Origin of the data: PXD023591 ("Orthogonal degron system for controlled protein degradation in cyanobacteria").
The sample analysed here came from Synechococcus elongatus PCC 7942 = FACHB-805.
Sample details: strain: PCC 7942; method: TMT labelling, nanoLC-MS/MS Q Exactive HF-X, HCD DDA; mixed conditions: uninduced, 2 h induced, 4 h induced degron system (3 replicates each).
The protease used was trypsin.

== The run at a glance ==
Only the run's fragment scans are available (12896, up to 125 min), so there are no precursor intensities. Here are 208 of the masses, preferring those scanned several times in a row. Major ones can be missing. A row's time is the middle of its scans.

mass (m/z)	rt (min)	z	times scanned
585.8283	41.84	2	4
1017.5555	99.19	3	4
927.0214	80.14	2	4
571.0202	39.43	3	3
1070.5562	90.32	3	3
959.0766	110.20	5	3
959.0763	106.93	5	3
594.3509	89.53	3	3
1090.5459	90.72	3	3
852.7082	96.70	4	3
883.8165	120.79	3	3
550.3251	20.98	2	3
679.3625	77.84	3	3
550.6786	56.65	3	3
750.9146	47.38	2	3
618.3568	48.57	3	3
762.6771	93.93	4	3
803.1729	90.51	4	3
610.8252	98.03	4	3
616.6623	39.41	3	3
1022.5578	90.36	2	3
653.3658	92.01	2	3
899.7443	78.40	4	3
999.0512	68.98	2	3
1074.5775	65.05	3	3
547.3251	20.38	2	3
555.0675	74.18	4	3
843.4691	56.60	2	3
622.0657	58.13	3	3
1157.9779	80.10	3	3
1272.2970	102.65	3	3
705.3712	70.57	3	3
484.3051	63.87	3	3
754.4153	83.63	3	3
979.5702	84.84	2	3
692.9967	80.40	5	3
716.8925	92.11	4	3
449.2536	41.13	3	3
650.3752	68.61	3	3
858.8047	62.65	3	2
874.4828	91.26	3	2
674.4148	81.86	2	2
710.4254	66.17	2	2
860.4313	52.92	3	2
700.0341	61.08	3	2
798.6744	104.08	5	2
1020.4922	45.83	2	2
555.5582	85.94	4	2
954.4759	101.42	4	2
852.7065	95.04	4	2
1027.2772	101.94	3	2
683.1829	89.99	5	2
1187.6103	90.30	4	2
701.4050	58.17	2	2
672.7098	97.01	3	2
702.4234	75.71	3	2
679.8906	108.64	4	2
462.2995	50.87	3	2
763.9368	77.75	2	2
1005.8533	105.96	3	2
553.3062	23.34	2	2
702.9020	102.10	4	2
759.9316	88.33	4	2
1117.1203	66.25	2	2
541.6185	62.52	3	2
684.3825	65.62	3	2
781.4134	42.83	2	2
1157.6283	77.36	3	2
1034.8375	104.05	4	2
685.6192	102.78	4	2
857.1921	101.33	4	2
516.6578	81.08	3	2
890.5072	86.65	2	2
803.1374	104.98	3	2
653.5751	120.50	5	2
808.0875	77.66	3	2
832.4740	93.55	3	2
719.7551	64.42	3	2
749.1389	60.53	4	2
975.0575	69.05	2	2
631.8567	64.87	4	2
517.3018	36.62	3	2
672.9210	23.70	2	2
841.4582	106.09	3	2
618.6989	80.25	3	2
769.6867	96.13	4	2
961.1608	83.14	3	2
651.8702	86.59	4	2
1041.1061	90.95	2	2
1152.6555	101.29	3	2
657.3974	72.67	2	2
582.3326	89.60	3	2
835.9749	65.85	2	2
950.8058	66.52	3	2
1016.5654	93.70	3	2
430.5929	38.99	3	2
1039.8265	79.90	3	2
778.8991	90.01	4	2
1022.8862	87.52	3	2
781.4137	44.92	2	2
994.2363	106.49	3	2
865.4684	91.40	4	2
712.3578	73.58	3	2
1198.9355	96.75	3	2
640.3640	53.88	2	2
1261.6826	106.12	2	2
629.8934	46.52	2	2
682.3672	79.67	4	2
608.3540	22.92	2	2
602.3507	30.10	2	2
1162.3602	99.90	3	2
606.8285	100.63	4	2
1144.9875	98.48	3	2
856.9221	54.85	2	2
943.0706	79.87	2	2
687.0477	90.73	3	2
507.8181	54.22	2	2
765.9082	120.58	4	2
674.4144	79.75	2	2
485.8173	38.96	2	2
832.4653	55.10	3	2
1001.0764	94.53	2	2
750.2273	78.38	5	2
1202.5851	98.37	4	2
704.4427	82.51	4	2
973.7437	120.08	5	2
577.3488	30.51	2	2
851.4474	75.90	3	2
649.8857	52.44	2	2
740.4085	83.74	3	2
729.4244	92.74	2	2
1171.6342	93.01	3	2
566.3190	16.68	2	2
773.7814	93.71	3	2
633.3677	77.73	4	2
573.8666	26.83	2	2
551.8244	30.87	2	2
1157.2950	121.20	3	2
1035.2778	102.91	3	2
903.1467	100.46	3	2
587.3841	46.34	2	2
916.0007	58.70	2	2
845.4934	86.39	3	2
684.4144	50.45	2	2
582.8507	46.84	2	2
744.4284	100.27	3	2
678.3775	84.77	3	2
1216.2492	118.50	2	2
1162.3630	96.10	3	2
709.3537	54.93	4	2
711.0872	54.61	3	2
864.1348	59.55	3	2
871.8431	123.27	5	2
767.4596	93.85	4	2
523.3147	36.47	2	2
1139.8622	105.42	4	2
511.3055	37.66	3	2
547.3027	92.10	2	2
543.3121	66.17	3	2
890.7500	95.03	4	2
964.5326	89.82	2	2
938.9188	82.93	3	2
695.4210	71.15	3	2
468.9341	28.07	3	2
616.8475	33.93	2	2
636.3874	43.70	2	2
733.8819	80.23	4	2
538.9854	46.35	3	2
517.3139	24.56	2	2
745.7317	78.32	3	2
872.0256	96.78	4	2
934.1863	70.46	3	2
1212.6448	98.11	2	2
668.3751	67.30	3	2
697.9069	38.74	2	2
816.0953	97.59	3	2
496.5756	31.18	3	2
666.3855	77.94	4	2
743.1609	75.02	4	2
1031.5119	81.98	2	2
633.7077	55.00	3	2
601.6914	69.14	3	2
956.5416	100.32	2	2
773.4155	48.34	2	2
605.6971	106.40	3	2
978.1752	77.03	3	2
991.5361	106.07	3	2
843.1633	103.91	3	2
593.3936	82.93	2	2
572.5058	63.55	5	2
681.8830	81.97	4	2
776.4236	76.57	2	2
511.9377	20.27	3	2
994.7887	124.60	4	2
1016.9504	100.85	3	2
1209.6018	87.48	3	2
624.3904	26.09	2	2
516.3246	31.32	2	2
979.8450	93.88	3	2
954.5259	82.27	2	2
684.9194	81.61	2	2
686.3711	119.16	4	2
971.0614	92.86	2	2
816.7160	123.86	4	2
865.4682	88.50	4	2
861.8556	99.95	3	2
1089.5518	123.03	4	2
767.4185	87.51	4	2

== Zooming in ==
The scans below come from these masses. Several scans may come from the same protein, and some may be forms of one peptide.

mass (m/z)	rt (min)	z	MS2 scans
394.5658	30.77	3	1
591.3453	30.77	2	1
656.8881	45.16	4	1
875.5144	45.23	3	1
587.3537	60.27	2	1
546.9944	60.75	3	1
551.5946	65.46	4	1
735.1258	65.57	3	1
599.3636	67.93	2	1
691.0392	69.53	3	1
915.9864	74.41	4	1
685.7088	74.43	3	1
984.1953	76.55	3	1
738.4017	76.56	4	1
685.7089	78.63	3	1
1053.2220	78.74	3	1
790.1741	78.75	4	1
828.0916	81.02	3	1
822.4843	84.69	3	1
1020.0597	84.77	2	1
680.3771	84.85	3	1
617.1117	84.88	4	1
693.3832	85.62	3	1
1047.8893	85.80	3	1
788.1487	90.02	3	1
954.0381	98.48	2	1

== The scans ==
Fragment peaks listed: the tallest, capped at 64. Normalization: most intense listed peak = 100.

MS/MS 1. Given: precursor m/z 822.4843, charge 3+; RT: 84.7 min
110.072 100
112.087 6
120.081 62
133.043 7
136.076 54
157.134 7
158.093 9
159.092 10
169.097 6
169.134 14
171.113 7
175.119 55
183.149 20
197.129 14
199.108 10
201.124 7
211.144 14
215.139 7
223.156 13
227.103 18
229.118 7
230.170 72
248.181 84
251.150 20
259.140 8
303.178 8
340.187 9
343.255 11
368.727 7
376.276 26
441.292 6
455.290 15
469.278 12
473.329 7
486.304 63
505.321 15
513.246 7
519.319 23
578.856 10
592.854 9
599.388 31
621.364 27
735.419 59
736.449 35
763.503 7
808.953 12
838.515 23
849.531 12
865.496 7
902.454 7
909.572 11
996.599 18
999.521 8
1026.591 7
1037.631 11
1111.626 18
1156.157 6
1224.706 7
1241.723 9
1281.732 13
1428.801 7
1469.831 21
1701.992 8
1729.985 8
Peaks accounted for: 110.072: immonium H; 112.087: immonium R-NH3; 120.081: immonium F; 158.093: y1-NH3; 171.113: int. GI; 175.119: y1; 183.149: int. PI-CO; 197.129: int. IT-H2O; 201.124: int. ID-CO; 211.144: int. PI; 215.139: int. IT; 223.156: int. LH-CO; 229.118: int. ID; 230.170: whole tag; 251.150: int. LH; 259.140: y2-NH3; 343.255: b1; 368.727: y6²⁺; 455.290: b6²⁺; 469.278: y4-NH3; 486.304: y4; 513.246: int. DFLH; 519.319: b7²⁺; 592.854: b8²⁺; 599.388: y5; 621.364: b9²⁺; 735.419: b11²⁺; 736.449: y6; 763.503: b5-NH3; 808.953: b12²⁺; 849.531: y7; 865.496: b13²⁺; 909.572: b6; 996.599: y8; 1037.631: b7; 1111.626: y9; 1224.706: y10; 1241.723: b9; 1281.732: y11; 1428.801: y12; 1469.831: b11; 1701.992: a13; 1729.985: b13
Proposed sequence: [+229.1629]-LRPIAEQFGIDFLHLPITR
Certainty: near certain, 99%
Competing matches: n/a
Protein: Formyltetrahydrofolate deformylase (purU, Q31PI1)

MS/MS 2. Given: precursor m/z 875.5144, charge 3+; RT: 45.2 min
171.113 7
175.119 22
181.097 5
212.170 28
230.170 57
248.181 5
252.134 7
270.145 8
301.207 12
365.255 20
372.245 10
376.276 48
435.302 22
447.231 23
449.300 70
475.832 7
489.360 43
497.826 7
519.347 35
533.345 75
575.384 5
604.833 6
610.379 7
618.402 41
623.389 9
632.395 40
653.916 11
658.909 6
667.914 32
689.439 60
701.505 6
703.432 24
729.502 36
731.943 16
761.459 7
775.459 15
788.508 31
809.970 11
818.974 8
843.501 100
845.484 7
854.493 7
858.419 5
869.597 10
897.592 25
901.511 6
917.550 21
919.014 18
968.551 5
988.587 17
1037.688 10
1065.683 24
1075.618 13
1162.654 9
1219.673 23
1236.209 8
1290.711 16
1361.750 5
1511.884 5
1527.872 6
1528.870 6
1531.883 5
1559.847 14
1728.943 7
Peaks accounted for: 171.113: int. VA; 230.170: whole tag; 252.134: int. APT-H2O; 270.145: int. APT; 301.207: b1; 365.255: b3²⁺; 372.245: b2; 376.276: y1; 449.300: b5²⁺; 489.360: y2; 497.826: b6²⁺; 533.345: b7²⁺; 618.402: y3; 623.389: b9-H2O²⁺; 632.395: b9²⁺; 658.909: b10-H2O²⁺; 667.914: b10²⁺; 689.439: y4; 701.505: a3; 703.432: b11²⁺; 729.502: b3; 731.943: b12²⁺; 775.459: b13²⁺; 788.508: y5; 809.970: b14-H2O²⁺; 818.974: b14²⁺; 845.484: b15-H2O²⁺; 854.493: b15²⁺; 869.597: a5; 897.592: b5; 917.550: y6; 919.014: b16²⁺; 968.551: b17²⁺; 988.587: y7; 1037.688: a7; 1065.683: b7; 1075.618: y8; 1162.654: y9; 1219.673: y10; 1290.711: y11; 1361.750: y12; 1559.847: y14
Proposed sequence: [+229.1629]-AAK[+229.1629]PAPAPTAAGSSAEVAELK[+229.1629]
Certainty: near certain, 99%
Competing matches: n/a
Protein: Response regulator receiver domain protein (CheY-like) (Synpcc7942_1110, Q31P79)

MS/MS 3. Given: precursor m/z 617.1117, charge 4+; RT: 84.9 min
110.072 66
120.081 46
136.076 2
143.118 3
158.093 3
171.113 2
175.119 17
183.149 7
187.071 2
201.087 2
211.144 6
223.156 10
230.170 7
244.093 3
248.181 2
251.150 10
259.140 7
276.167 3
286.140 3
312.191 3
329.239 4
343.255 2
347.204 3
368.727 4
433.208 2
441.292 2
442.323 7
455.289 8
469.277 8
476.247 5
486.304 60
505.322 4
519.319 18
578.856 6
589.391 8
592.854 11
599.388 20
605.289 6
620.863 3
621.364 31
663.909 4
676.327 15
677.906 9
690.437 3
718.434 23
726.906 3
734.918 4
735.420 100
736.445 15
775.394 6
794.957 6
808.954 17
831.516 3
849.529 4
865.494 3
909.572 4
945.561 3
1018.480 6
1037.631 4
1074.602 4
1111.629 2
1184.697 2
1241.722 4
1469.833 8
The same neutral mass as scan 1, in a different charge state and at about the same time. Shared peaks include that scan's b13²⁺, y1, y4, y5, y6, y6²⁺, y7 and y9.
Peaks accounted for: 110.072: immonium H; 120.081: immonium F; 143.118: int. GI-CO; 158.093: y1-NH3; 171.113: int. GI; 175.119: y1; 183.149: int. PI-CO; 201.087: int. AE; 211.144: int. PI; 223.156: int. LH-CO; 230.170: whole tag; 251.150: int. LH; 259.140: y2-NH3; 276.167: y2; 286.140: int. GID; 312.191: int. PIT; 343.255: b1; 368.727: y6²⁺; 433.208: int. FGID; 455.289: b6²⁺; 469.277: y4-NH3; 486.304: y4; 519.319: b7²⁺; 592.854: b8²⁺; 599.388: y5; 621.364: b9²⁺; 677.906: b10²⁺; 718.434: y6-H2O; 726.906: b11-NH3²⁺; 735.420: b11²⁺; 736.445: y6; 808.954: b12²⁺; 831.516: y7-H2O; 849.529: y7; 865.494: b13²⁺; 909.572: b6; 1037.631: b7; 1111.629: y9; 1184.697: b8; 1241.722: b9; 1469.833: b11
Proposed sequence: [+229.1629]-LRPIAEQFGIDFLHLPITR
Certainty: near certain, 99%
Competing matches: n/a
Protein: Formyltetrahydrofolate deformylase (purU, Q31PI1)
Probable co-eluting peptide: [+229.1629]-VLFEIGGEVAEETAR (3+), giving 347.204: y3; 442.323: b2; 476.247: y4; 589.391: b3; 605.289: y5; 676.327: y6; 775.394: y7; 945.561: b7; 1018.480: y10; 1074.602: b8

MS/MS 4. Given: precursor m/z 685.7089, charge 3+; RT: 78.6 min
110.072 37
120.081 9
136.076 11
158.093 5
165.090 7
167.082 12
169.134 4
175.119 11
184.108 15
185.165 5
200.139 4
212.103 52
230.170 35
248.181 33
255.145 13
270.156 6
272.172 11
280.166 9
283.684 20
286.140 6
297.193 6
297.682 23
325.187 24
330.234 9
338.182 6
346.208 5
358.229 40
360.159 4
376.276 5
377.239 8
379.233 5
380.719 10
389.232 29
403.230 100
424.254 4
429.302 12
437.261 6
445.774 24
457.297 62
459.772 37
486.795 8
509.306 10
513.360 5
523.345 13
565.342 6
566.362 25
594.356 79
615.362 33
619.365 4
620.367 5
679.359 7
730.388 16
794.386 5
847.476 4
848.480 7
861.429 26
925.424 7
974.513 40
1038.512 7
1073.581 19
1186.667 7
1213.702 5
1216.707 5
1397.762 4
Peaks accounted for: 110.072: immonium H; 120.081: immonium F; 158.093: y1-NH3; 175.119: y1; 184.108: int. PN-CO; 212.103: int. PN; 230.170: whole tag; 255.145: y2-NH3; 272.172: y2; 297.682: b3²⁺; 325.187: int. PNL; 330.234: a1; 346.208: b4²⁺; 358.229: b1; 360.159: int. LMD; 403.230: b5²⁺; 424.254: int. PNLV; 429.302: a2; 457.297: b2; 459.772: b6²⁺; 509.306: b7²⁺; 566.362: a3; 594.356: b3; 615.362: y5-CH4SO; 679.359: y5; 730.388: y6-CH4SO; 794.386: y6; 861.429: y7-CH4SO; 925.424: y7; 974.513: y8-CH4SO; 1038.512: y8; 1073.581: y9-CH4SO; 1186.667: y10-CH4SO; 1397.762: y12-CH4SO
Proposed sequence: [+229.1629]-QVHPNLVLMDFLM[+15.9949]PR
Certainty: near certain, 99%
Competing matches: n/a
Protein: Response regulator receiver domain protein (CheY-like) (Synpcc7942_1110, Q31P79)

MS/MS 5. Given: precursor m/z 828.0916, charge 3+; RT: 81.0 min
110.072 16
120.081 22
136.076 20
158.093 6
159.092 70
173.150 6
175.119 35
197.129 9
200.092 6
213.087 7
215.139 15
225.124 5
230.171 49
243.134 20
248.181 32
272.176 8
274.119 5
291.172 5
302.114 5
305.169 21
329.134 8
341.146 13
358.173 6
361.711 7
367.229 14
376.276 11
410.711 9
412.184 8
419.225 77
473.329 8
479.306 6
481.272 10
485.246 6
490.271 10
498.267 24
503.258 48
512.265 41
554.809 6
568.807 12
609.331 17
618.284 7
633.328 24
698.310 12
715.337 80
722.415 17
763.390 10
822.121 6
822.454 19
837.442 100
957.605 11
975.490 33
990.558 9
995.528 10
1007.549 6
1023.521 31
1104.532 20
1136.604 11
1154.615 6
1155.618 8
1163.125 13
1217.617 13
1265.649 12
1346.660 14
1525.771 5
Peaks accounted for: 110.072: immonium H; 120.081: immonium F; 158.093: y1-NH3; 159.092: immonium W; 175.119: y1; 213.087: int. PD; 215.139: int. IE-CO; 225.124: int. IE-H2O; 230.171: whole tag; 243.134: int. IE; 274.119: int. DW-CO; 302.114: int. DW; 305.169: b3²⁺; 341.146: int. PDQ; 358.173: y6²⁺; 361.711: b4²⁺; 367.229: b1; 410.711: b5-NH3²⁺; 412.184: int. PDQA; 419.225: b5²⁺; 481.272: b2; 485.246: y4-H2O; 503.258: y4; 512.265: b6²⁺; 568.807: b7²⁺; 609.331: b3; 618.284: y5; 633.328: b8²⁺; 698.310: y6-NH3; 715.337: y6; 722.415: b4; 837.442: b5; 975.490: y8; 995.528: a6; 1023.521: b6; 1104.532: y9; 1136.604: b7; 1217.617: y10; 1265.649: b8; 1346.660: y11
Proposed sequence: [+229.1629]-HNQLDWIEIEFIPDQAER
Certainty: near certain, 99%
Competing matches: n/a
Protein: DNA 3'-5' helicase (Synpcc7942_1157, Q31P32)

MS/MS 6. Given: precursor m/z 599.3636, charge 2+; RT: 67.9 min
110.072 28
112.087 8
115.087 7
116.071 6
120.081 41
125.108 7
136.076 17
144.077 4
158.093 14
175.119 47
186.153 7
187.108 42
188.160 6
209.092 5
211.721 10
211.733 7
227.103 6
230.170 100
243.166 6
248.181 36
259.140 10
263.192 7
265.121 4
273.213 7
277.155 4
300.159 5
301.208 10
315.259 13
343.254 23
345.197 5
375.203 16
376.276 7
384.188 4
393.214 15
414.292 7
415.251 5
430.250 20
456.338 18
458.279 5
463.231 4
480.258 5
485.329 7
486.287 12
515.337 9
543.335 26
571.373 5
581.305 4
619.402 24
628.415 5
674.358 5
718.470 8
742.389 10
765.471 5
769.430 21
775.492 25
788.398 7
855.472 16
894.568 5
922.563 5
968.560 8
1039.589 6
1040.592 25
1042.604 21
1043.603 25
Peaks accounted for: 112.087: immonium R-NH3; 120.081: immonium F; 136.076: immonium Y; 158.093: y1-NH3; 175.119: y1; 230.170: whole tag; 259.140: y2-NH3; 315.259: a1; 343.254: b1; 456.338: b2; 463.231: y4-NH3; 480.258: y4; 619.402: b3; 718.470: b4; 742.389: y6; 775.492: b5; 855.472: y7; 894.568: a6; 922.563: b6
Proposed sequence: [+229.1629]-LLYVGFTR
Certainty: near certain, 99%
Competing matches: n/a
Protein: DNA 3'-5' helicase (Synpcc7942_1157, Q31P32)

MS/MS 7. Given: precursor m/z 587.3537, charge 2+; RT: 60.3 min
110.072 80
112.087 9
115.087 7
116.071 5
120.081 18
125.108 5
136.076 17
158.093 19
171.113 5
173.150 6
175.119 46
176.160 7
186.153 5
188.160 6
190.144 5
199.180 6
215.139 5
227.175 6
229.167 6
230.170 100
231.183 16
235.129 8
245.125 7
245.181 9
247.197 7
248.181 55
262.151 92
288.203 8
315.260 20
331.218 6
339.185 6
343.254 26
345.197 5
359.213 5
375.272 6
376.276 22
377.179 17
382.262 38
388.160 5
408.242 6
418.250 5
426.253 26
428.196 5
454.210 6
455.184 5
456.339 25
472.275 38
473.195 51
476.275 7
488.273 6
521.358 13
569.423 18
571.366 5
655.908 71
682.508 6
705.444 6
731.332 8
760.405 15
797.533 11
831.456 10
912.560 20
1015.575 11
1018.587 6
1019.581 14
Peaks accounted for: 112.087: immonium R-NH3; 158.093: y1-NH3; 175.119: y1; 230.170: whole tag; 245.125: y2-NH3; 262.151: y2; 315.260: a1; 343.254: b1; 377.179: y3; 456.339: b2; 569.423: b3; 682.508: b4; 797.533: b5; 831.456: y7; 912.560: b6
Proposed sequence: [+229.1629]-ILIIDDSR
Certainty: near certain, 99%
Competing matches: n/a
Protein: Response regulator receiver domain protein (CheY-like) (Synpcc7942_1110, Q31P79)

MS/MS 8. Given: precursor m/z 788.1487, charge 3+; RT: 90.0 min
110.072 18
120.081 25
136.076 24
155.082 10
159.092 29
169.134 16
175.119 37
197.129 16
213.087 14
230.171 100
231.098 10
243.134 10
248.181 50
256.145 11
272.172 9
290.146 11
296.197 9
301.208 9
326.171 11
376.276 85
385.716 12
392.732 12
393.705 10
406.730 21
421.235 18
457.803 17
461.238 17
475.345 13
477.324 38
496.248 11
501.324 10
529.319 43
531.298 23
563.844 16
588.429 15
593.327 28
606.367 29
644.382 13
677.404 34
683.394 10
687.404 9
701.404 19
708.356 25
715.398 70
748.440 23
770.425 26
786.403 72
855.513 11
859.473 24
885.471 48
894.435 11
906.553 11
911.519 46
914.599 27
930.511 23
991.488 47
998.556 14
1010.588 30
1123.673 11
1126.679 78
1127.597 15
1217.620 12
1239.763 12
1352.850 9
Peaks accounted for: 159.092: immonium W; 175.119: y1; 230.171: whole tag; 272.172: y2; 296.197: int. PVV; 326.171: int. IPD; 457.803: y6²⁺; 501.324: a3; 529.319: b3; 563.844: y8²⁺; 687.404: a4; 715.398: b4; 855.513: int. PDLTAK[+229.1629]; 911.519: b6; 914.599: y6; 1010.588: b7; 1123.673: b8; 1126.679: y8; 1239.763: y9; 1352.850: y10
Proposed sequence: [+229.1629]-GLEWPVVIIPDLTAK[+229.1629]PR
Certainty: near certain, 99%
Competing matches: n/a
Protein: DNA 3'-5' helicase (Synpcc7942_1157, Q31P32)
Probable co-eluting peptide: [+229.1629]-AC[+57.0215]PLDVLEM[+15.9949]VPWDGC[+57.0215]K[+229.1629] (3+), giving 376.276: y1; 461.238: b2; 593.327: y3; 708.356: y4; 786.403: b5; 885.471: b6; 894.435: y5; 991.488: y6; 998.556: b7; 1127.597: b8

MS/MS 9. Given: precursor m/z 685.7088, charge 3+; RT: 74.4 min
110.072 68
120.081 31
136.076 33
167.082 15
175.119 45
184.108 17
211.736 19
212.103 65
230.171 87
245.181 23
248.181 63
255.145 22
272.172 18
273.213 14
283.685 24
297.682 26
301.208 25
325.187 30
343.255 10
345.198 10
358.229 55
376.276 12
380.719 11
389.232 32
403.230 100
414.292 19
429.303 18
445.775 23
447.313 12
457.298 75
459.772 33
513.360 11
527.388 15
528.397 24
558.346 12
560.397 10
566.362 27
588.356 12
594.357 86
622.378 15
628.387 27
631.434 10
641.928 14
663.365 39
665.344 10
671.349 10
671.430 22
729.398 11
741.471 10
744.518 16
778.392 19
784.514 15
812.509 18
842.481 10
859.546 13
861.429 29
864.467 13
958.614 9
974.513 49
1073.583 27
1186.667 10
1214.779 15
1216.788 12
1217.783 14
Same precursor as scan 4, but 4 min earlier. A modification may sit on another residue here, which would move the fragments between the two sites. Recurring here: scan 4's b1, b2, b3, b3²⁺, b5²⁺, b6²⁺, y1 and y2.
Peaks accounted for: 110.072: immonium H; 120.081: immonium F; 175.119: y1; 230.171: whole tag; 255.145: y2-NH3; 272.172: y2; 297.682: b3²⁺; 325.187: int. PNL; 358.229: b1; 403.230: b5²⁺; 429.303: a2; 457.298: b2; 459.772: b6²⁺; 566.362: a3; 594.357: b3; 663.365: y5; 778.392: y6; 861.429: y7-CH4SO; 974.513: y8-CH4SO; 1073.583: y9-CH4SO; 1186.667: y10-CH4SO
Proposed sequence: [+229.1629]-QVHPNLVLM[+15.9949]DFLMPR
Certainty: near certain, 99%
Competing matches: n/a
Protein: Response regulator receiver domain protein (CheY-like) (Synpcc7942_1110, Q31P79)
Probable co-eluting peptide: [+229.1629]-AIVDLALK[+229.1629]A (2+), giving 414.292: b2; 447.313: y2; 513.360: b3; 560.397: y3; 628.387: b4; 631.434: y4; 741.471: b5; 744.518: y5; 812.509: b6; 859.546: y6; 958.614: y7

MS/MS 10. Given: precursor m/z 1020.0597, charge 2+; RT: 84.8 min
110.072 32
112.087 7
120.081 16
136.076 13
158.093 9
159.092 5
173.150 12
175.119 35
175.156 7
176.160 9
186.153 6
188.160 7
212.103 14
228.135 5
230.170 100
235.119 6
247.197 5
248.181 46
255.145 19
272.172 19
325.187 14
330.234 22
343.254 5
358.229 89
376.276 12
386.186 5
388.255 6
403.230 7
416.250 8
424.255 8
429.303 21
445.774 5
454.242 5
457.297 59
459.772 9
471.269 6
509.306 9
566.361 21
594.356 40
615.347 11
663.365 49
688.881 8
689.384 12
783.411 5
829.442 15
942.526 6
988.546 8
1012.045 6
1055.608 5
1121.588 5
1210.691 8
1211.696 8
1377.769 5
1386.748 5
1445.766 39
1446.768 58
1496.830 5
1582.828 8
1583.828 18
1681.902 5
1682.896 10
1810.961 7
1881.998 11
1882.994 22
Compared with scan 9, the neutral mass is about 16.00 Da lighter. The peaks in common include that scan's b1, b2, b3, y1, y2 and y5.
Peaks accounted for: 110.072: immonium H; 112.087: immonium R-NH3; 120.081: immonium F; 158.093: y1-NH3; 175.119: y1; 212.103: int. PN; 228.135: int. NL; 230.170: whole tag; 235.119: int. HP; 255.145: y2-NH3; 272.172: y2; 325.187: int. PNL; 330.234: a1; 358.229: b1; 386.186: y3-NH3; 424.255: int. PNLV; 429.303: a2; 457.297: b2; 509.306: b7²⁺; 566.361: a3; 594.356: b3; 663.365: y5; 688.881: b10²⁺; 689.384: b10²⁺+i; 1121.588: y9; 1445.766: y12; 1446.768: y12+i; 1582.828: y13; 1681.902: y14; 1682.896: y14+i
Proposed sequence: [+229.1629]-QVHPNLVLMDFLMPR
Certainty: near certain, 99%
Competing matches: n/a
Protein: Response regulator receiver domain protein (CheY-like) (Synpcc7942_1110, Q31P79)

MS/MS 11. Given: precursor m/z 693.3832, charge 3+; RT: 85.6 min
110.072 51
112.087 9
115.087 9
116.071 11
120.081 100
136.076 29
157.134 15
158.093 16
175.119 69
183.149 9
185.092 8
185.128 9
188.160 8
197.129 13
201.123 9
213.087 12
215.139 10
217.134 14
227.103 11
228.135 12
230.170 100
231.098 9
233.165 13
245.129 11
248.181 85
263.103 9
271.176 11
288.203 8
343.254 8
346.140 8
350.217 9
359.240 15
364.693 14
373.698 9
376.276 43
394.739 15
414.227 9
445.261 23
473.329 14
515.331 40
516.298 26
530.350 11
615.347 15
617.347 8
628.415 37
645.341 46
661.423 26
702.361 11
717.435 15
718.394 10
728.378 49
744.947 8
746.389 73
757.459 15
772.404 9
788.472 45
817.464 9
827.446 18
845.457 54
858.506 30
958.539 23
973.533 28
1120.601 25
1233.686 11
Peaks accounted for: 112.087: immonium R-NH3; 120.081: immonium F; 157.134: int. AL-CO; 158.093: y1-NH3; 175.119: y1; 185.128: int. AL; 201.123: int. TV; 213.087: int. ET-H2O; 228.135: int. GVA; 230.170: whole tag; 231.098: int. ET; 263.103: int. FD; 271.176: y2-NH3; 288.203: y2; 359.240: y3; 445.261: b2; 515.331: y5; 516.298: b3; 617.347: y11²⁺; 628.415: y6; 645.341: b4; 718.394: a5; 728.378: b5-H2O; 746.389: b5; 757.459: y7; 817.464: a6; 827.446: b6-H2O; 845.457: b6; 858.506: y8; 958.539: b7; 973.533: y9; 1120.601: y10; 1233.686: y11
Proposed sequence: [+229.1629]-SQAETVLFDTELGVALR
Certainty: near certain, 99%
Competing matches: n/a
Protein: DNA 3'-5' helicase (Synpcc7942_1157, Q31P32)

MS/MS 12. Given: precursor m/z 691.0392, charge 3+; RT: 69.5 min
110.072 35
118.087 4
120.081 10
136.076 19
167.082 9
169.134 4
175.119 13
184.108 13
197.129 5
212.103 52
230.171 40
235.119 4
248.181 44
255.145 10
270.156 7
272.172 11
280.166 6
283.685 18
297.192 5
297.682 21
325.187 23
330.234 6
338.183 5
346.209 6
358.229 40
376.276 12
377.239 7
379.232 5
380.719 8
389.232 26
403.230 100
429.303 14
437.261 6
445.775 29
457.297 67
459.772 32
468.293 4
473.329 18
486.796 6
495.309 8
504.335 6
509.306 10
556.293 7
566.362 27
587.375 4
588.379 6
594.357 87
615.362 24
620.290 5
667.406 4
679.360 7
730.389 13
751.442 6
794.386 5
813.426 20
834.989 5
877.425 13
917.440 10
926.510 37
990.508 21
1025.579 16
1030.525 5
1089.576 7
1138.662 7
Against scan 4, this peptide measures about 15.99 Da heavier. Shared peaks include that scan's b4²⁺, b5²⁺, b6²⁺, b7²⁺, y1, y2, y5 and y6.
Peaks accounted for: 110.072: immonium H; 120.081: immonium F; 175.119: y1; 184.108: int. PN-CO; 212.103: int. PN; 230.171: whole tag; 235.119: int. HP; 255.145: y2-NH3; 272.172: y2; 297.682: b3²⁺; 325.187: int. PNL; 330.234: a1; 346.209: b4²⁺; 358.229: b1; 403.230: b5²⁺; 429.303: a2; 457.297: b2; 459.772: b6²⁺; 468.293: y4-CH4SO; 509.306: b7²⁺; 566.362: a3; 594.357: b3; 615.362: y5-CH4SO; 679.360: y5; 730.389: y6-CH4SO; 794.386: y6; 877.425: y7-CH4SO; 990.508: y8-CH4SO; 1089.576: y9-CH4SO
Proposed sequence: [+229.1629]-QVHPNLVLM[+15.9949]DFLM[+15.9949]PR
Certainty: near certain, 99%
Competing matches: n/a
Protein: Response regulator receiver domain protein (CheY-like) (Synpcc7942_1110, Q31P79)

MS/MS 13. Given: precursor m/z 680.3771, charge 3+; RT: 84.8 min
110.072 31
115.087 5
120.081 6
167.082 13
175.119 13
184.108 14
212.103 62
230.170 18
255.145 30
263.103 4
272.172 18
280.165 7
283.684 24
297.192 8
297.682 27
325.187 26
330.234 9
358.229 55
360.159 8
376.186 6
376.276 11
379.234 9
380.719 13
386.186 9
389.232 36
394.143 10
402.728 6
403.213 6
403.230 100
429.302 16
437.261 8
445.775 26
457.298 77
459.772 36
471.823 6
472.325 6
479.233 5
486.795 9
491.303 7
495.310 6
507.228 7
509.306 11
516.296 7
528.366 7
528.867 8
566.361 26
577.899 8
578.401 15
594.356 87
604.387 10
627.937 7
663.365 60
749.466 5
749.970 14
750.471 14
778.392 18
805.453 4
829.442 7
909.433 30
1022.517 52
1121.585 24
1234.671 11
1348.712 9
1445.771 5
The same neutral mass as scan 10, at another charge and at about the same time. Shared peaks include scan 10's b2, b3, b7²⁺, y1, y2, y5, y9 and y12.
Peaks accounted for: 110.072: immonium H; 120.081: immonium F; 175.119: y1; 184.108: int. PN-CO; 212.103: int. PN; 230.170: whole tag; 255.145: y2-NH3; 263.103: int. DF; 272.172: y2; 297.682: b3²⁺; 325.187: int. PNL; 330.234: a1; 358.229: b1; 360.159: int. LMD; 376.186: int. DFL; 386.186: y3-NH3; 394.143: int. MDF; 403.213: y3; 403.230: b5²⁺; 429.302: a2; 457.298: b2; 459.772: b6²⁺; 507.228: int. LMDF; 509.306: b7²⁺; 516.296: y4; 566.361: a3; 594.356: b3; 663.365: y5; 778.392: y6; 805.453: b5; 909.433: y7; 1022.517: y8; 1121.585: y9; 1234.671: y10; 1348.712: y11; 1445.771: y12
Proposed sequence: [+229.1629]-QVHPNLVLMDFLMPR
Certainty: near certain, 99%
Competing matches: n/a
Protein: Response regulator receiver domain protein (CheY-like) (Synpcc7942_1110, Q31P79)

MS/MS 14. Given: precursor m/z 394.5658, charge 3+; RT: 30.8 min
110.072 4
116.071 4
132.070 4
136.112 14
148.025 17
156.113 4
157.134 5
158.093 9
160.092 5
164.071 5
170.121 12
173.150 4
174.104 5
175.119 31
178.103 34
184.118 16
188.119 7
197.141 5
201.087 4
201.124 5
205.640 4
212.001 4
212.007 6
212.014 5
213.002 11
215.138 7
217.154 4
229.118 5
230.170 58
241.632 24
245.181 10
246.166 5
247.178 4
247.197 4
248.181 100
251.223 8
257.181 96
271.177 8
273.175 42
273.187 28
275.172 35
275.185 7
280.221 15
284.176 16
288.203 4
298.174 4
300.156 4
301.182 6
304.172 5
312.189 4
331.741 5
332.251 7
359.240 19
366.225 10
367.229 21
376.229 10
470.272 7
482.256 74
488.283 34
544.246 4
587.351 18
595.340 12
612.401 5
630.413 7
Peaks accounted for: 110.072: immonium H; 158.093: y1-NH3; 175.119: y1; 184.118: b1²⁺; 230.170: whole tag; 241.632: b2²⁺; 271.177: y2-NH3; 288.203: y2; 298.174: b3²⁺; 300.156: int. VEA; 359.240: y3; 367.229: b1; 470.272: y4-H2O; 482.256: b2; 488.283: y4; 587.351: y5; 595.340: b3
Proposed sequence: [+229.1629]-HDLVEAIR
Certainty: near certain, 99%
Competing matches: n/a
Protein: Response regulator receiver domain protein (CheY-like) (Synpcc7942_1110, Q31P79)

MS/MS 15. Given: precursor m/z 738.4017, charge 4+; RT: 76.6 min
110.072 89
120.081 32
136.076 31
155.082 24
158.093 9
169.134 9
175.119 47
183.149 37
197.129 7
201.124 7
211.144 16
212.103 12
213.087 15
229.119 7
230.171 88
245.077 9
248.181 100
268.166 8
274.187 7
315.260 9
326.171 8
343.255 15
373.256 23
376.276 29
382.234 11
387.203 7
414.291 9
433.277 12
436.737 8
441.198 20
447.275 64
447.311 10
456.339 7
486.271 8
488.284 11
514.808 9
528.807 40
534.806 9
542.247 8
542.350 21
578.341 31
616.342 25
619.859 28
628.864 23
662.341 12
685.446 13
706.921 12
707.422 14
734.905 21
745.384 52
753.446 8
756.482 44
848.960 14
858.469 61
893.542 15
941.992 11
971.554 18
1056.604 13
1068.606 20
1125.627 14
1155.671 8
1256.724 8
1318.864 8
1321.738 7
Peaks accounted for: 110.072: immonium H; 136.076: immonium Y; 155.082: int. GP; 158.093: y1-NH3; 175.119: y1; 183.149: int. PI-CO; 201.124: int. VT; 211.144: int. PI; 213.087: int. PD; 229.119: int. DL; 230.171: whole tag; 245.077: int. DE; 268.166: int. GPI; 274.187: y2; 315.260: a1; 326.171: int. PDL; 343.255: b1; 373.256: y3; 441.198: int. PDLD; 447.275: b7²⁺; 456.339: b2; 488.284: y4; 528.807: b8²⁺; 534.806: y9²⁺; 578.341: b9²⁺; 616.342: y5; 619.859: b10-H2O²⁺; 628.864: b10²⁺; 685.446: b5; 734.905: b12²⁺; 745.384: y6; 756.482: b6; 848.960: b14²⁺; 858.469: y7; 893.542: b7; 941.992: b16²⁺; 971.554: y8; 1056.604: b8; 1068.606: y9; 1125.627: y10; 1155.671: b9; 1256.724: b10
Proposed sequence: [+229.1629]-IIGATAHYVTPDLDEGPIIEQDVVR
Certainty: near certain, 99%
Competing matches: n/a
Protein: Formyltetrahydrofolate deformylase (purU, Q31PI1)

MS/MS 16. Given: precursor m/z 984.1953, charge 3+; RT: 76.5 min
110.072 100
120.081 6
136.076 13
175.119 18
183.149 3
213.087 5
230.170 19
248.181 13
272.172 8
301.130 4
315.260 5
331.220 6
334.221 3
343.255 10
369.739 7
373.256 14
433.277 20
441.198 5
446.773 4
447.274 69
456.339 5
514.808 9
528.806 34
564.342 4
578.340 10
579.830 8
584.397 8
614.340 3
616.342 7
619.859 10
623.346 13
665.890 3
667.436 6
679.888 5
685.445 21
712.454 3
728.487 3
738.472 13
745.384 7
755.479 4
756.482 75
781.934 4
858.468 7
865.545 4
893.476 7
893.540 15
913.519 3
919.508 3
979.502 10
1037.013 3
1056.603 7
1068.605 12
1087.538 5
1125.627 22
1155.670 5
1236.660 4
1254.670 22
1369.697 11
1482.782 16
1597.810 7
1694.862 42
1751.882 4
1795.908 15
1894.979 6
The same neutral mass as scan 15, at another charge and at about the same time. Shared peaks include that scan's b9²⁺, y1, y3, y5, y6, y7, y9 and y10.
Peaks accounted for: 110.072: immonium H; 136.076: immonium Y; 175.119: y1; 213.087: int. PD; 230.170: whole tag; 301.130: int. HY; 315.260: a1; 343.255: b1; 373.256: y3; 441.198: int. PDLD; 447.274: b7²⁺; 456.339: b2; 528.806: b8²⁺; 578.340: b9²⁺; 584.397: b4; 616.342: y5; 619.859: b10-H2O²⁺; 667.436: b5-H2O; 685.445: b5; 728.487: a6; 738.472: b6-H2O; 745.384: y6; 756.482: b6; 858.468: y7; 865.545: a7; 893.540: b7; 1056.603: b8; 1068.605: y9; 1125.627: y10; 1155.670: b9; 1236.660: y11-H2O; 1254.670: y11; 1369.697: y12; 1482.782: y13; 1597.810: y14; 1694.862: y15; 1795.908: y16; 1894.979: y17
Proposed sequence: [+229.1629]-IIGATAHYVTPDLDEGPIIEQDVVR
Certainty: near certain, 99%
Competing matches: n/a
Protein: Formyltetrahydrofolate deformylase (purU, Q31PI1)

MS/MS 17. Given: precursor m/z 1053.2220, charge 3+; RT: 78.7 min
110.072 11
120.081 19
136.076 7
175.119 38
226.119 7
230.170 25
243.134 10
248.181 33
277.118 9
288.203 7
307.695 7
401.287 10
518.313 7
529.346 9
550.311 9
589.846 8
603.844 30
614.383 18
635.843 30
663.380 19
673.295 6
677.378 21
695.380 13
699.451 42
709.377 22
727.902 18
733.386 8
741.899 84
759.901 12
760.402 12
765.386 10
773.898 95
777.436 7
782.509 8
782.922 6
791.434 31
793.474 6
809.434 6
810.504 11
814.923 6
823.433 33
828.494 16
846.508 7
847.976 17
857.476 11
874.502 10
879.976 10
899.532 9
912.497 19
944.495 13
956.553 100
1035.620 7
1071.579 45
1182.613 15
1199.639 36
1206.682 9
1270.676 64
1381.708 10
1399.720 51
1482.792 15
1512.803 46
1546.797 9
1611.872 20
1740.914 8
Peaks accounted for: 120.081: immonium F; 175.119: y1; 226.119: int. PQ; 230.170: whole tag; 243.134: int. LE; 277.118: int. FE; 288.203: y2; 307.695: b3²⁺; 401.287: y3; 529.346: y4; 550.311: b7²⁺; 614.383: b3; 635.843: b9²⁺; 673.295: int. PQGNFE; 699.451: y6; 709.377: b10²⁺; 765.386: b11-NH3²⁺; 773.898: b11²⁺; 810.504: b5-CH4SO; 814.923: b12-NH3²⁺; 823.433: b12²⁺; 828.494: y7; 846.508: a5; 857.476: b5-NH3; 874.502: b5; 879.976: b13²⁺; 899.532: y8; 944.495: b14²⁺; 956.553: y9; 1035.620: b7-CH4SO; 1071.579: y10; 1182.613: y11-NH3; 1199.639: y11; 1206.682: b9-CH4SO; 1270.676: b9; 1381.708: y13-H2O; 1399.720: y13; 1482.792: b11-CH4SO; 1512.803: y14; 1546.797: b11; 1611.872: y15; 1740.914: y16
Proposed sequence: [+229.1629]-IRDM[+15.9949]LPQGNFEVLEAQDGAEGLQLIR
Certainty: near certain, 99%
Competing matches: n/a
Protein: Response regulator receiver domain protein (CheY-like) (Synpcc7942_1110, Q31P79)

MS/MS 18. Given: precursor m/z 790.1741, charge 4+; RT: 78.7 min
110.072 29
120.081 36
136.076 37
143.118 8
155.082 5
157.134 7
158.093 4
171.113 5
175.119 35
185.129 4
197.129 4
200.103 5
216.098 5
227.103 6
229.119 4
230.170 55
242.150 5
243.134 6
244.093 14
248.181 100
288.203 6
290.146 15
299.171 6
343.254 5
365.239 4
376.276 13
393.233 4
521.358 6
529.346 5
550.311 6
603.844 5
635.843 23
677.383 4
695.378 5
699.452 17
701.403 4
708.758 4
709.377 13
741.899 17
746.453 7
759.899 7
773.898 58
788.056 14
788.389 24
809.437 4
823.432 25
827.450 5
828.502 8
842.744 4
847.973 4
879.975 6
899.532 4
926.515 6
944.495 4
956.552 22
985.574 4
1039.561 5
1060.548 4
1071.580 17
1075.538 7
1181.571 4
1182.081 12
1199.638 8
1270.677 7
The same neutral mass as scan 17, in a different charge state and at about the same time. Shared peaks include scan 17's y2, y4, y6, y7, y8, y9, y10 and y11.
Peaks accounted for: 120.081: immonium F; 158.093: y1-NH3; 175.119: y1; 230.170: whole tag; 244.093: int. DGA; 288.203: y2; 299.171: int. GLQ; 343.254: b1; 529.346: y4; 550.311: b7²⁺; 635.843: b9²⁺; 699.452: y6; 709.377: b10²⁺; 773.898: b11²⁺; 823.432: b12²⁺; 828.502: y7; 879.975: b13²⁺; 899.532: y8; 944.495: b14²⁺; 956.552: y9; 1071.580: y10; 1199.638: y11; 1270.677: b9
Proposed sequence: [+229.1629]-IRDM[+15.9949]LPQGNFEVLEAQDGAEGLQLIR
Certainty: near certain, 99%
Competing matches: n/a
Protein: Response regulator receiver domain protein (CheY-like) (Synpcc7942_1110, Q31P79)

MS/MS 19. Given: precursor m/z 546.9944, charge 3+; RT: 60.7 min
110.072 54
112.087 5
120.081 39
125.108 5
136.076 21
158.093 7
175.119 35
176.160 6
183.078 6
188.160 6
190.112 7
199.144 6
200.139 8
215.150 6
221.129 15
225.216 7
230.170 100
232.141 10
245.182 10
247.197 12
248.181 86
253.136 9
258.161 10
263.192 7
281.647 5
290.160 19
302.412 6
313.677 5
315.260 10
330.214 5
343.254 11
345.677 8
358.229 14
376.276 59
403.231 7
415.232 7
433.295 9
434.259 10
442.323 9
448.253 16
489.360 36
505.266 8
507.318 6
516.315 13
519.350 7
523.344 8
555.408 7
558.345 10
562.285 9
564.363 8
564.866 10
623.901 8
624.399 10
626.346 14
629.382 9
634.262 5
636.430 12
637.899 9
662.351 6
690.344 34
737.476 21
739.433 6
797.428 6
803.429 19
Peaks accounted for: 120.081: immonium F; 230.170: whole tag; 245.182: y2²⁺; 358.229: b1; 376.276: y1; 489.360: y2; 505.266: b2; 562.285: b3; 626.346: b4-CH4SO; 636.430: y3; 662.351: a4; 690.344: b4; 737.476: y4; 739.433: b5-CH4SO; 803.429: b5
Proposed sequence: [+229.1629]-QM[+15.9949]GQLVTFIK[+229.1629]
Certainty: near certain, 99%
Competing matches: n/a
Protein: Response regulator receiver domain protein (CheY-like) (Synpcc7942_1110, Q31P79)

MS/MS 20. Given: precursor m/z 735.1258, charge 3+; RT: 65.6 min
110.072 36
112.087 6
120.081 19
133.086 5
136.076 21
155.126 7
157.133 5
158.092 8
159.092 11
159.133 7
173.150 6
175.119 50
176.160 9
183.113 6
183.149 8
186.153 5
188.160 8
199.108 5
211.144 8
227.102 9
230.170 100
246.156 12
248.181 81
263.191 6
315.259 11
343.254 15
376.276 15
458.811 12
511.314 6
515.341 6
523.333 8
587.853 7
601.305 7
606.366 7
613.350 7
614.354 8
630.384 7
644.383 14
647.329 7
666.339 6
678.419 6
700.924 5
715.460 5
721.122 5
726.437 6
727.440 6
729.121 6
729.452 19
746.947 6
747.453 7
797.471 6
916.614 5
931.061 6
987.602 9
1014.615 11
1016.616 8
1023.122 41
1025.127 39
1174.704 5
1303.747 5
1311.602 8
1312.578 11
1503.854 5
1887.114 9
Peaks accounted for: 112.087: immonium R-NH3; 158.092: y1-NH3; 175.119: y1; 230.170: whole tag; 315.259: a1; 343.254: b1; 458.811: y6²⁺; 515.341: b5²⁺; 523.333: y7²⁺; 587.853: y8²⁺; 644.383: b7²⁺; 700.924: b8²⁺; 715.460: y4-NH3; 727.440: b9-H2O²⁺; 729.121: p-H2O³⁺; 729.452: p-NH3³⁺; 916.614: y6; 931.061: y12²⁺; 1174.704: y8; 1303.747: y9; 1503.854: y11
Proposed sequence: [+229.1629]-LK[+229.1629]TVEEELASLK[+229.1629]R
Certainty: near certain, 99%
Competing matches: n/a
Protein: Response regulator receiver domain protein (CheY-like) (Synpcc7942_1110, Q31P79)

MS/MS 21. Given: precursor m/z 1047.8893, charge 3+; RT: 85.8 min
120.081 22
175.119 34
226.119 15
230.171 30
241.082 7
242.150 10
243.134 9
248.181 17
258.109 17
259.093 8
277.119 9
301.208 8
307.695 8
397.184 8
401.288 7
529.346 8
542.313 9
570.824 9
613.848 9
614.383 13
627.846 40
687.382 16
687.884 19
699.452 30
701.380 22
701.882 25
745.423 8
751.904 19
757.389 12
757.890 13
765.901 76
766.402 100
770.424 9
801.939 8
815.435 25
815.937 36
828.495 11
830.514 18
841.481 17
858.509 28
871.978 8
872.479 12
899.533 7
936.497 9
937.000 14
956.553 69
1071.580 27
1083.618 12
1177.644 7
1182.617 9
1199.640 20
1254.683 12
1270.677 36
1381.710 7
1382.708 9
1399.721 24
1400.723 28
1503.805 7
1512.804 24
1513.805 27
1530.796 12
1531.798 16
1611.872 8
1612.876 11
Compared with scan 17, this peptide measures about 16.00 Da lighter. Recurring here: that scan's y7, y8, y9, y10, y11, y13, y14 and y15. Moved by the same mass, divided by the ion's charge: scan 17's b5 to 858.509, b7²⁺ to 542.313, b9 to 1254.683, b9²⁺ to 627.846, b10²⁺ to 701.380.
Peaks accounted for: 120.081: immonium F; 175.119: y1; 226.119: int. PQ; 230.171: whole tag; 242.150: int. LQ; 243.134: int. LE; 258.109: int. GAE; 277.119: int. FE; 307.695: b3²⁺; 397.184: int. PQGN; 401.288: y3; 529.346: y4; 542.313: b7²⁺; 570.824: b8²⁺; 614.383: b3; 627.846: b9²⁺; 699.452: y6; 701.380: b10²⁺; 701.882: b10²⁺+i; 745.423: b4; 757.389: b11-NH3²⁺; 757.890: b11-NH3²⁺+i; 765.901: b11²⁺; 766.402: b11²⁺+i; 815.435: b12²⁺; 815.937: b12²⁺+i; 828.495: y7; 830.514: a5; 841.481: b5-NH3; 858.509: b5; 871.978: b13²⁺; 872.479: b13²⁺+i; 899.533: y8; 936.497: b14²⁺; 937.000: b14²⁺+i; 956.553: y9; 1071.580: y10; 1083.618: b7; 1182.617: y11-NH3; 1199.640: y11; 1254.683: b9; 1270.677: y12; 1381.710: y13-H2O; 1382.708: y13-H2O+i; 1399.721: y13; 1400.723: y13+i; 1512.804: y14; 1513.805: y14+i; 1530.796: b11; 1531.798: b11+i; 1611.872: y15; 1612.876: y15+i
Proposed sequence: [+229.1629]-IRDMLPQGNFEVLEAQDGAEGLQLIR
Certainty: near certain, 99%
Competing matches: n/a
Protein: Response regulator receiver domain protein (CheY-like) (Synpcc7942_1110, Q31P79)

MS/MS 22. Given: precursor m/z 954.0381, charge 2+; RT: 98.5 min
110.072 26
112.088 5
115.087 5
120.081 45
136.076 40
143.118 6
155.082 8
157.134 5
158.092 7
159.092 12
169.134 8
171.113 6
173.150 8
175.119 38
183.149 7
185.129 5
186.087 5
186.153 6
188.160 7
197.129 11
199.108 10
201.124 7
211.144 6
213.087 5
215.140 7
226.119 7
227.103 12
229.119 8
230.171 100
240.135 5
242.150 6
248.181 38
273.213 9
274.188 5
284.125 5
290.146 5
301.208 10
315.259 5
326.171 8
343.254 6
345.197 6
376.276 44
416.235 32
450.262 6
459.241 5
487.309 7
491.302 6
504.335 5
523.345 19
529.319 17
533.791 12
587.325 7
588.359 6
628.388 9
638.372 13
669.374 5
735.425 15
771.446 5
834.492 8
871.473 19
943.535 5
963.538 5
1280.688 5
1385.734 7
Peaks accounted for: 120.081: immonium F; 159.092: immonium W; 230.171: whole tag; 273.213: a1; 301.208: b1; 376.276: y1; 416.235: b2; 523.345: y2; 529.319: b3; 628.388: b4; 638.372: y3; 871.473: b7
Proposed sequence: [+229.1629]-ADLVGADWVLDFK[+229.1629]
Certainty: near certain, 99%
Competing matches: n/a
Protein: DNA 3'-5' helicase (Synpcc7942_1157, Q31P32)

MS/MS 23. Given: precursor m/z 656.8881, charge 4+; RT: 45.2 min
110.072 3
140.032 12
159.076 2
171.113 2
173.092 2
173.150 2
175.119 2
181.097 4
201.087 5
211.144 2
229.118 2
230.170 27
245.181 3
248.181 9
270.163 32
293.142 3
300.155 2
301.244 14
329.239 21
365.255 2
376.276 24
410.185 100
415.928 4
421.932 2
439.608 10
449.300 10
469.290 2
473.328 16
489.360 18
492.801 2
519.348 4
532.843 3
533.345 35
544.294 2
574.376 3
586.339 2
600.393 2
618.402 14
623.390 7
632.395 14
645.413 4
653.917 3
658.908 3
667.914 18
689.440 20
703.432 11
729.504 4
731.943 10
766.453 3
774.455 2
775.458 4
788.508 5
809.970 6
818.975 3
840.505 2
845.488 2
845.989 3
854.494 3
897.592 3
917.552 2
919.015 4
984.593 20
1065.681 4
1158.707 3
The same neutral mass as scan 2, in a different charge state and at about the same time. Shared peaks include that scan's b15²⁺, b16²⁺, y1, y2, y3, y4, y5 and y6.
Peaks accounted for: 159.076: int. SA; 171.113: int. VA; 173.092: int. TA; 201.087: int. AE; 229.118: int. EV; 230.170: whole tag; 245.181: y2²⁺; 300.155: int. AEV; 365.255: b3²⁺; 376.276: y1; 449.300: b5²⁺; 489.360: y2; 533.345: b7²⁺; 600.393: y3-H2O; 618.402: y3; 623.390: b9-H2O²⁺; 632.395: b9²⁺; 658.908: b10-H2O²⁺; 667.914: b10²⁺; 689.440: y4; 703.432: b11²⁺; 729.504: b3; 731.943: b12²⁺; 766.453: b13-H2O²⁺; 775.458: b13²⁺; 788.508: y5; 809.970: b14-H2O²⁺; 818.975: b14²⁺; 845.488: b15-H2O²⁺; 845.989: b15-H2O²⁺+i; 854.494: b15²⁺; 897.592: b5; 917.552: y6; 919.015: b16²⁺; 1065.681: b7
Proposed sequence: [+229.1629]-AAK[+229.1629]PAPAPTAAGSSAEVAELK[+229.1629]
Certainty: near certain, 99%
Competing matches: n/a
Protein: Response regulator receiver domain protein (CheY-like) (Synpcc7942_1110, Q31P79)
Probable co-eluting peptide: [+229.1629]-VPLEATPK[+229.1629] (2+), giving 473.328: y2; 574.376: y3; 645.413: y4; 774.455: y5; 840.505: b6; 984.593: y7

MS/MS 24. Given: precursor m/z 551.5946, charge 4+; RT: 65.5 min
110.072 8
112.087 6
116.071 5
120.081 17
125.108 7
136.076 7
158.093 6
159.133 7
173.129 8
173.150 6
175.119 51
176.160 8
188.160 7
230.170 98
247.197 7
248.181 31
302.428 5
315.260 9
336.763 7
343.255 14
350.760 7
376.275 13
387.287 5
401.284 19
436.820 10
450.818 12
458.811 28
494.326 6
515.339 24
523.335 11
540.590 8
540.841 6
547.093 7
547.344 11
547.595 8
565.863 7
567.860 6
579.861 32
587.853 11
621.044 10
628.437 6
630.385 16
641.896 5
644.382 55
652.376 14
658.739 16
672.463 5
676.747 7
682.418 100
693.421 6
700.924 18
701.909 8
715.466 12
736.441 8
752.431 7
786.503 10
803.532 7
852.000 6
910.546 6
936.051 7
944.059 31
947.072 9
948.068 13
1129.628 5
The same neutral mass as scan 20, at another charge and at about the same time. The peaks in common include that scan's b1, b5²⁺, b7²⁺, b8²⁺, y1, y6²⁺, y7²⁺ and y8²⁺.
Peaks accounted for: 112.087: immonium R-NH3; 158.093: y1-NH3; 175.119: y1; 230.170: whole tag; 315.260: a1; 343.255: b1; 350.760: b2²⁺; 401.284: b3²⁺; 450.818: b4²⁺; 458.811: y6²⁺; 515.339: b5²⁺; 523.335: y7²⁺; 547.093: p-H2O⁴⁺; 547.344: p-NH3⁴⁺; 547.595: p-NH3⁴⁺+i; 579.861: b6²⁺; 587.853: y8²⁺; 621.044: y12³⁺; 628.437: y3-NH3; 644.382: b7²⁺; 652.376: y9²⁺; 700.924: b8²⁺; 701.909: y10²⁺; 715.466: y4-NH3; 736.441: b9²⁺; 752.431: y11²⁺; 786.503: y5-NH3; 803.532: y5
Proposed sequence: [+229.1629]-LK[+229.1629]TVEEELASLK[+229.1629]R
Certainty: near certain, 99%
Competing matches: n/a
Protein: Response regulator receiver domain protein (CheY-like) (Synpcc7942_1110, Q31P79)

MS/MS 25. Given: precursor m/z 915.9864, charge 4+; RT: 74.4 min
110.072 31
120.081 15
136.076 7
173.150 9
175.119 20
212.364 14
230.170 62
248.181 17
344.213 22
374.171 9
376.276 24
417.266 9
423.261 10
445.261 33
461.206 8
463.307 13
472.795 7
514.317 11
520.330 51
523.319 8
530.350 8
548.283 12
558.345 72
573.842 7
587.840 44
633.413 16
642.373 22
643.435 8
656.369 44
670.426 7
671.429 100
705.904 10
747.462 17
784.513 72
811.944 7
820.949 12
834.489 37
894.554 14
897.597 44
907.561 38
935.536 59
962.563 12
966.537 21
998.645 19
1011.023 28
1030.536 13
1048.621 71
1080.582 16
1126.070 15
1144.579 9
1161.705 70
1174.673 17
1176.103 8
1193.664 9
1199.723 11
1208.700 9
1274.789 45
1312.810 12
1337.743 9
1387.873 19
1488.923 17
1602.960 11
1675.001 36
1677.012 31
Peaks accounted for: 110.072: immonium H; 120.081: immonium F; 136.076: immonium Y; 175.119: y1; 230.170: whole tag; 374.171: int. EPF; 423.261: b3²⁺; 472.795: b4²⁺; 514.317: b5-H2O²⁺; 523.319: b5²⁺; 548.283: y4; 587.840: b6²⁺; 656.369: b7²⁺; 705.904: b8²⁺; 811.944: b10-H2O²⁺; 820.949: b10²⁺; 962.563: y6; 1011.023: y14²⁺; 1126.070: y16²⁺; 1174.673: b6; 1208.700: y8; 1337.743: y9
Proposed sequence: [+229.1629]-K[+229.1629]EEVTEHVTEPFEYFEFVGK[+229.1629]PFER
Certainty: near certain, 99%
Competing matches: n/a
Protein: Response regulator receiver domain protein (CheY-like) (Synpcc7942_1110, Q31P79)
Probable co-eluting peptide: [+229.1629]-NTLIILTSNIGSK[+229.1629] (2+), giving 376.276: y1; 445.261: b2; 463.307: y2; 520.330: y3; 558.345: b3; 633.413: y4; 671.429: b4; 747.462: y5; 784.513: b5; 834.489: y6; 897.597: b6; 935.536: y7; 998.645: b7; 1048.621: y8; 1161.705: y9; 1199.723: b9; 1274.789: y10; 1312.810: b10; 1387.873: y11; 1488.923: y12

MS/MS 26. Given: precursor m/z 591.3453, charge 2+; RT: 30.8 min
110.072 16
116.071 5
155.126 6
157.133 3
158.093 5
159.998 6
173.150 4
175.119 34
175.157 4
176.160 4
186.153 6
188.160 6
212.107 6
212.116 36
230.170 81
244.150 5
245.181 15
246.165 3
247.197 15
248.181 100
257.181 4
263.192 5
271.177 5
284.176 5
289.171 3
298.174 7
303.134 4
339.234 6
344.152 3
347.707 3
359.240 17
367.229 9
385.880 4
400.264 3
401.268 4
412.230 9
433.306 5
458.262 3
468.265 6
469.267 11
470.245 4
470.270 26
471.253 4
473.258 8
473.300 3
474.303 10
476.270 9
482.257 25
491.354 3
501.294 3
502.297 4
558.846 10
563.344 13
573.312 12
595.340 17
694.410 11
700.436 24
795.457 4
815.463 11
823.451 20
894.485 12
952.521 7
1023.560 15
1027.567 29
The same neutral mass as scan 14, at another charge and at about the same time. Shared peaks include scan 14's b1, b2, b3, y1 and y3.
Peaks accounted for: 110.072: immonium H; 158.093: y1-NH3; 175.119: y1; 230.170: whole tag; 271.177: y2-NH3; 339.234: a1; 347.707: b4²⁺; 359.240: y3; 367.229: b1; 412.230: b5²⁺; 470.270: y4-H2O; 471.253: y4-NH3; 482.257: b2; 595.340: b3; 694.410: b4; 700.436: y6; 795.457: a5; 815.463: y7; 823.451: b5; 894.485: b6
Proposed sequence: [+229.1629]-HDLVEAIR
Certainty: near certain, 99%
Competing matches: n/a
Protein: Response regulator receiver domain protein (CheY-like) (Synpcc7942_1110, Q31P79)

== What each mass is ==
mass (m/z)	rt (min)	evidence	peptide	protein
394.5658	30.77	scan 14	[+229.1629]-HDLVEAIR	Response regulator receiver domain protein (CheY-like) (Q31P79)
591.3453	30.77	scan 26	[+229.1629]-HDLVEAIR	Response regulator receiver domain protein (CheY-like) (Q31P79)
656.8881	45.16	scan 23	[+229.1629]-AAK[+229.1629]PAPAPTAAGSSAEVAELK[+229.1629]	Response regulator receiver domain protein (CheY-like) (Q31P79)
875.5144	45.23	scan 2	[+229.1629]-AAK[+229.1629]PAPAPTAAGSSAEVAELK[+229.1629]	Response regulator receiver domain protein (CheY-like) (Q31P79)
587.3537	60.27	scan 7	[+229.1629]-ILIIDDSR	Response regulator receiver domain protein (CheY-like) (Q31P79)
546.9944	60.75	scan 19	[+229.1629]-QM[+15.9949]GQLVTFIK[+229.1629]	Response regulator receiver domain protein (CheY-like) (Q31P79)
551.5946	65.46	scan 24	[+229.1629]-LK[+229.1629]TVEEELASLK[+229.1629]R	Response regulator receiver domain protein (CheY-like) (Q31P79)
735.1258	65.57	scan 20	[+229.1629]-LK[+229.1629]TVEEELASLK[+229.1629]R	Response regulator receiver domain protein (CheY-like) (Q31P79)
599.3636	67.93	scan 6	[+229.1629]-LLYVGFTR	DNA 3'-5' helicase (Q31P32)
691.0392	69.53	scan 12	[+229.1629]-QVHPNLVLM[+15.9949]DFLM[+15.9949]PR	Response regulator receiver domain protein (CheY-like) (Q31P79)
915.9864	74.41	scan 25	[+229.1629]-K[+229.1629]EEVTEHVTEPFEYFEFVGK[+229.1629]PFER	Response regulator receiver domain protein (CheY-like) (Q31P79)
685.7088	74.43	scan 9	[+229.1629]-QVHPNLVLM[+15.9949]DFLMPR	Response regulator receiver domain protein (CheY-like) (Q31P79)
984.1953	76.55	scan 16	[+229.1629]-IIGATAHYVTPDLDEGPIIEQDVVR	purU
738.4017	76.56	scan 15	[+229.1629]-IIGATAHYVTPDLDEGPIIEQDVVR	purU
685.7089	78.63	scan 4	[+229.1629]-QVHPNLVLMDFLM[+15.9949]PR	Response regulator receiver domain protein (CheY-like) (Q31P79)
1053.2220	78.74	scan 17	[+229.1629]-IRDM[+15.9949]LPQGNFEVLEAQDGAEGLQLIR	Response regulator receiver domain protein (CheY-like) (Q31P79)
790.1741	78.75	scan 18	[+229.1629]-IRDM[+15.9949]LPQGNFEVLEAQDGAEGLQLIR	Response regulator receiver domain protein (CheY-like) (Q31P79)
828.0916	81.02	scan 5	[+229.1629]-HNQLDWIEIEFIPDQAER	DNA 3'-5' helicase (Q31P32)
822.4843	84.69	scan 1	[+229.1629]-LRPIAEQFGIDFLHLPITR	purU
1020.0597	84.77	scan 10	[+229.1629]-QVHPNLVLMDFLMPR	Response regulator receiver domain protein (CheY-like) (Q31P79)
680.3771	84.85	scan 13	[+229.1629]-QVHPNLVLMDFLMPR	Response regulator receiver domain protein (CheY-like) (Q31P79)
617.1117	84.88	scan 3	[+229.1629]-LRPIAEQFGIDFLHLPITR	purU
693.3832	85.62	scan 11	[+229.1629]-SQAETVLFDTELGVALR	DNA 3'-5' helicase (Q31P32)
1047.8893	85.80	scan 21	[+229.1629]-IRDMLPQGNFEVLEAQDGAEGLQLIR	Response regulator receiver domain protein (CheY-like) (Q31P79)
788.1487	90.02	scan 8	[+229.1629]-GLEWPVVIIPDLTAK[+229.1629]PR	DNA 3'-5' helicase (Q31P32)
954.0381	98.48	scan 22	[+229.1629]-ADLVGADWVLDFK[+229.1629]	DNA 3'-5' helicase (Q31P32)

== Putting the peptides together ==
- Scans 1, 3, 15 and 16: 2 peptides of Formyltetrahydrofolate deformylase (purU, Q31PI1). These scans cover residues 128-146 and 215-239 of its 284 residues.
- Scans 2, 4, 7, 9, 10, 12, 13, 14, 17, 18, 19, 20, 21, 23, 24, 25 and 26: 8 peptides of Response regulator receiver domain protein (CheY-like) (Synpcc7942_1110, Q31P79). These scans cover residues 37-44, 50-90, 118-149, 159-179 and 182-204 of its 208 residues.
- Scans 5, 6, 8, 11 and 22: 5 peptides of DNA 3'-5' helicase (Synpcc7942_1157, Q31P32). These scans cover residues 712-745, 774-781, 966-978 and 1011-1028 of its 1061 residues.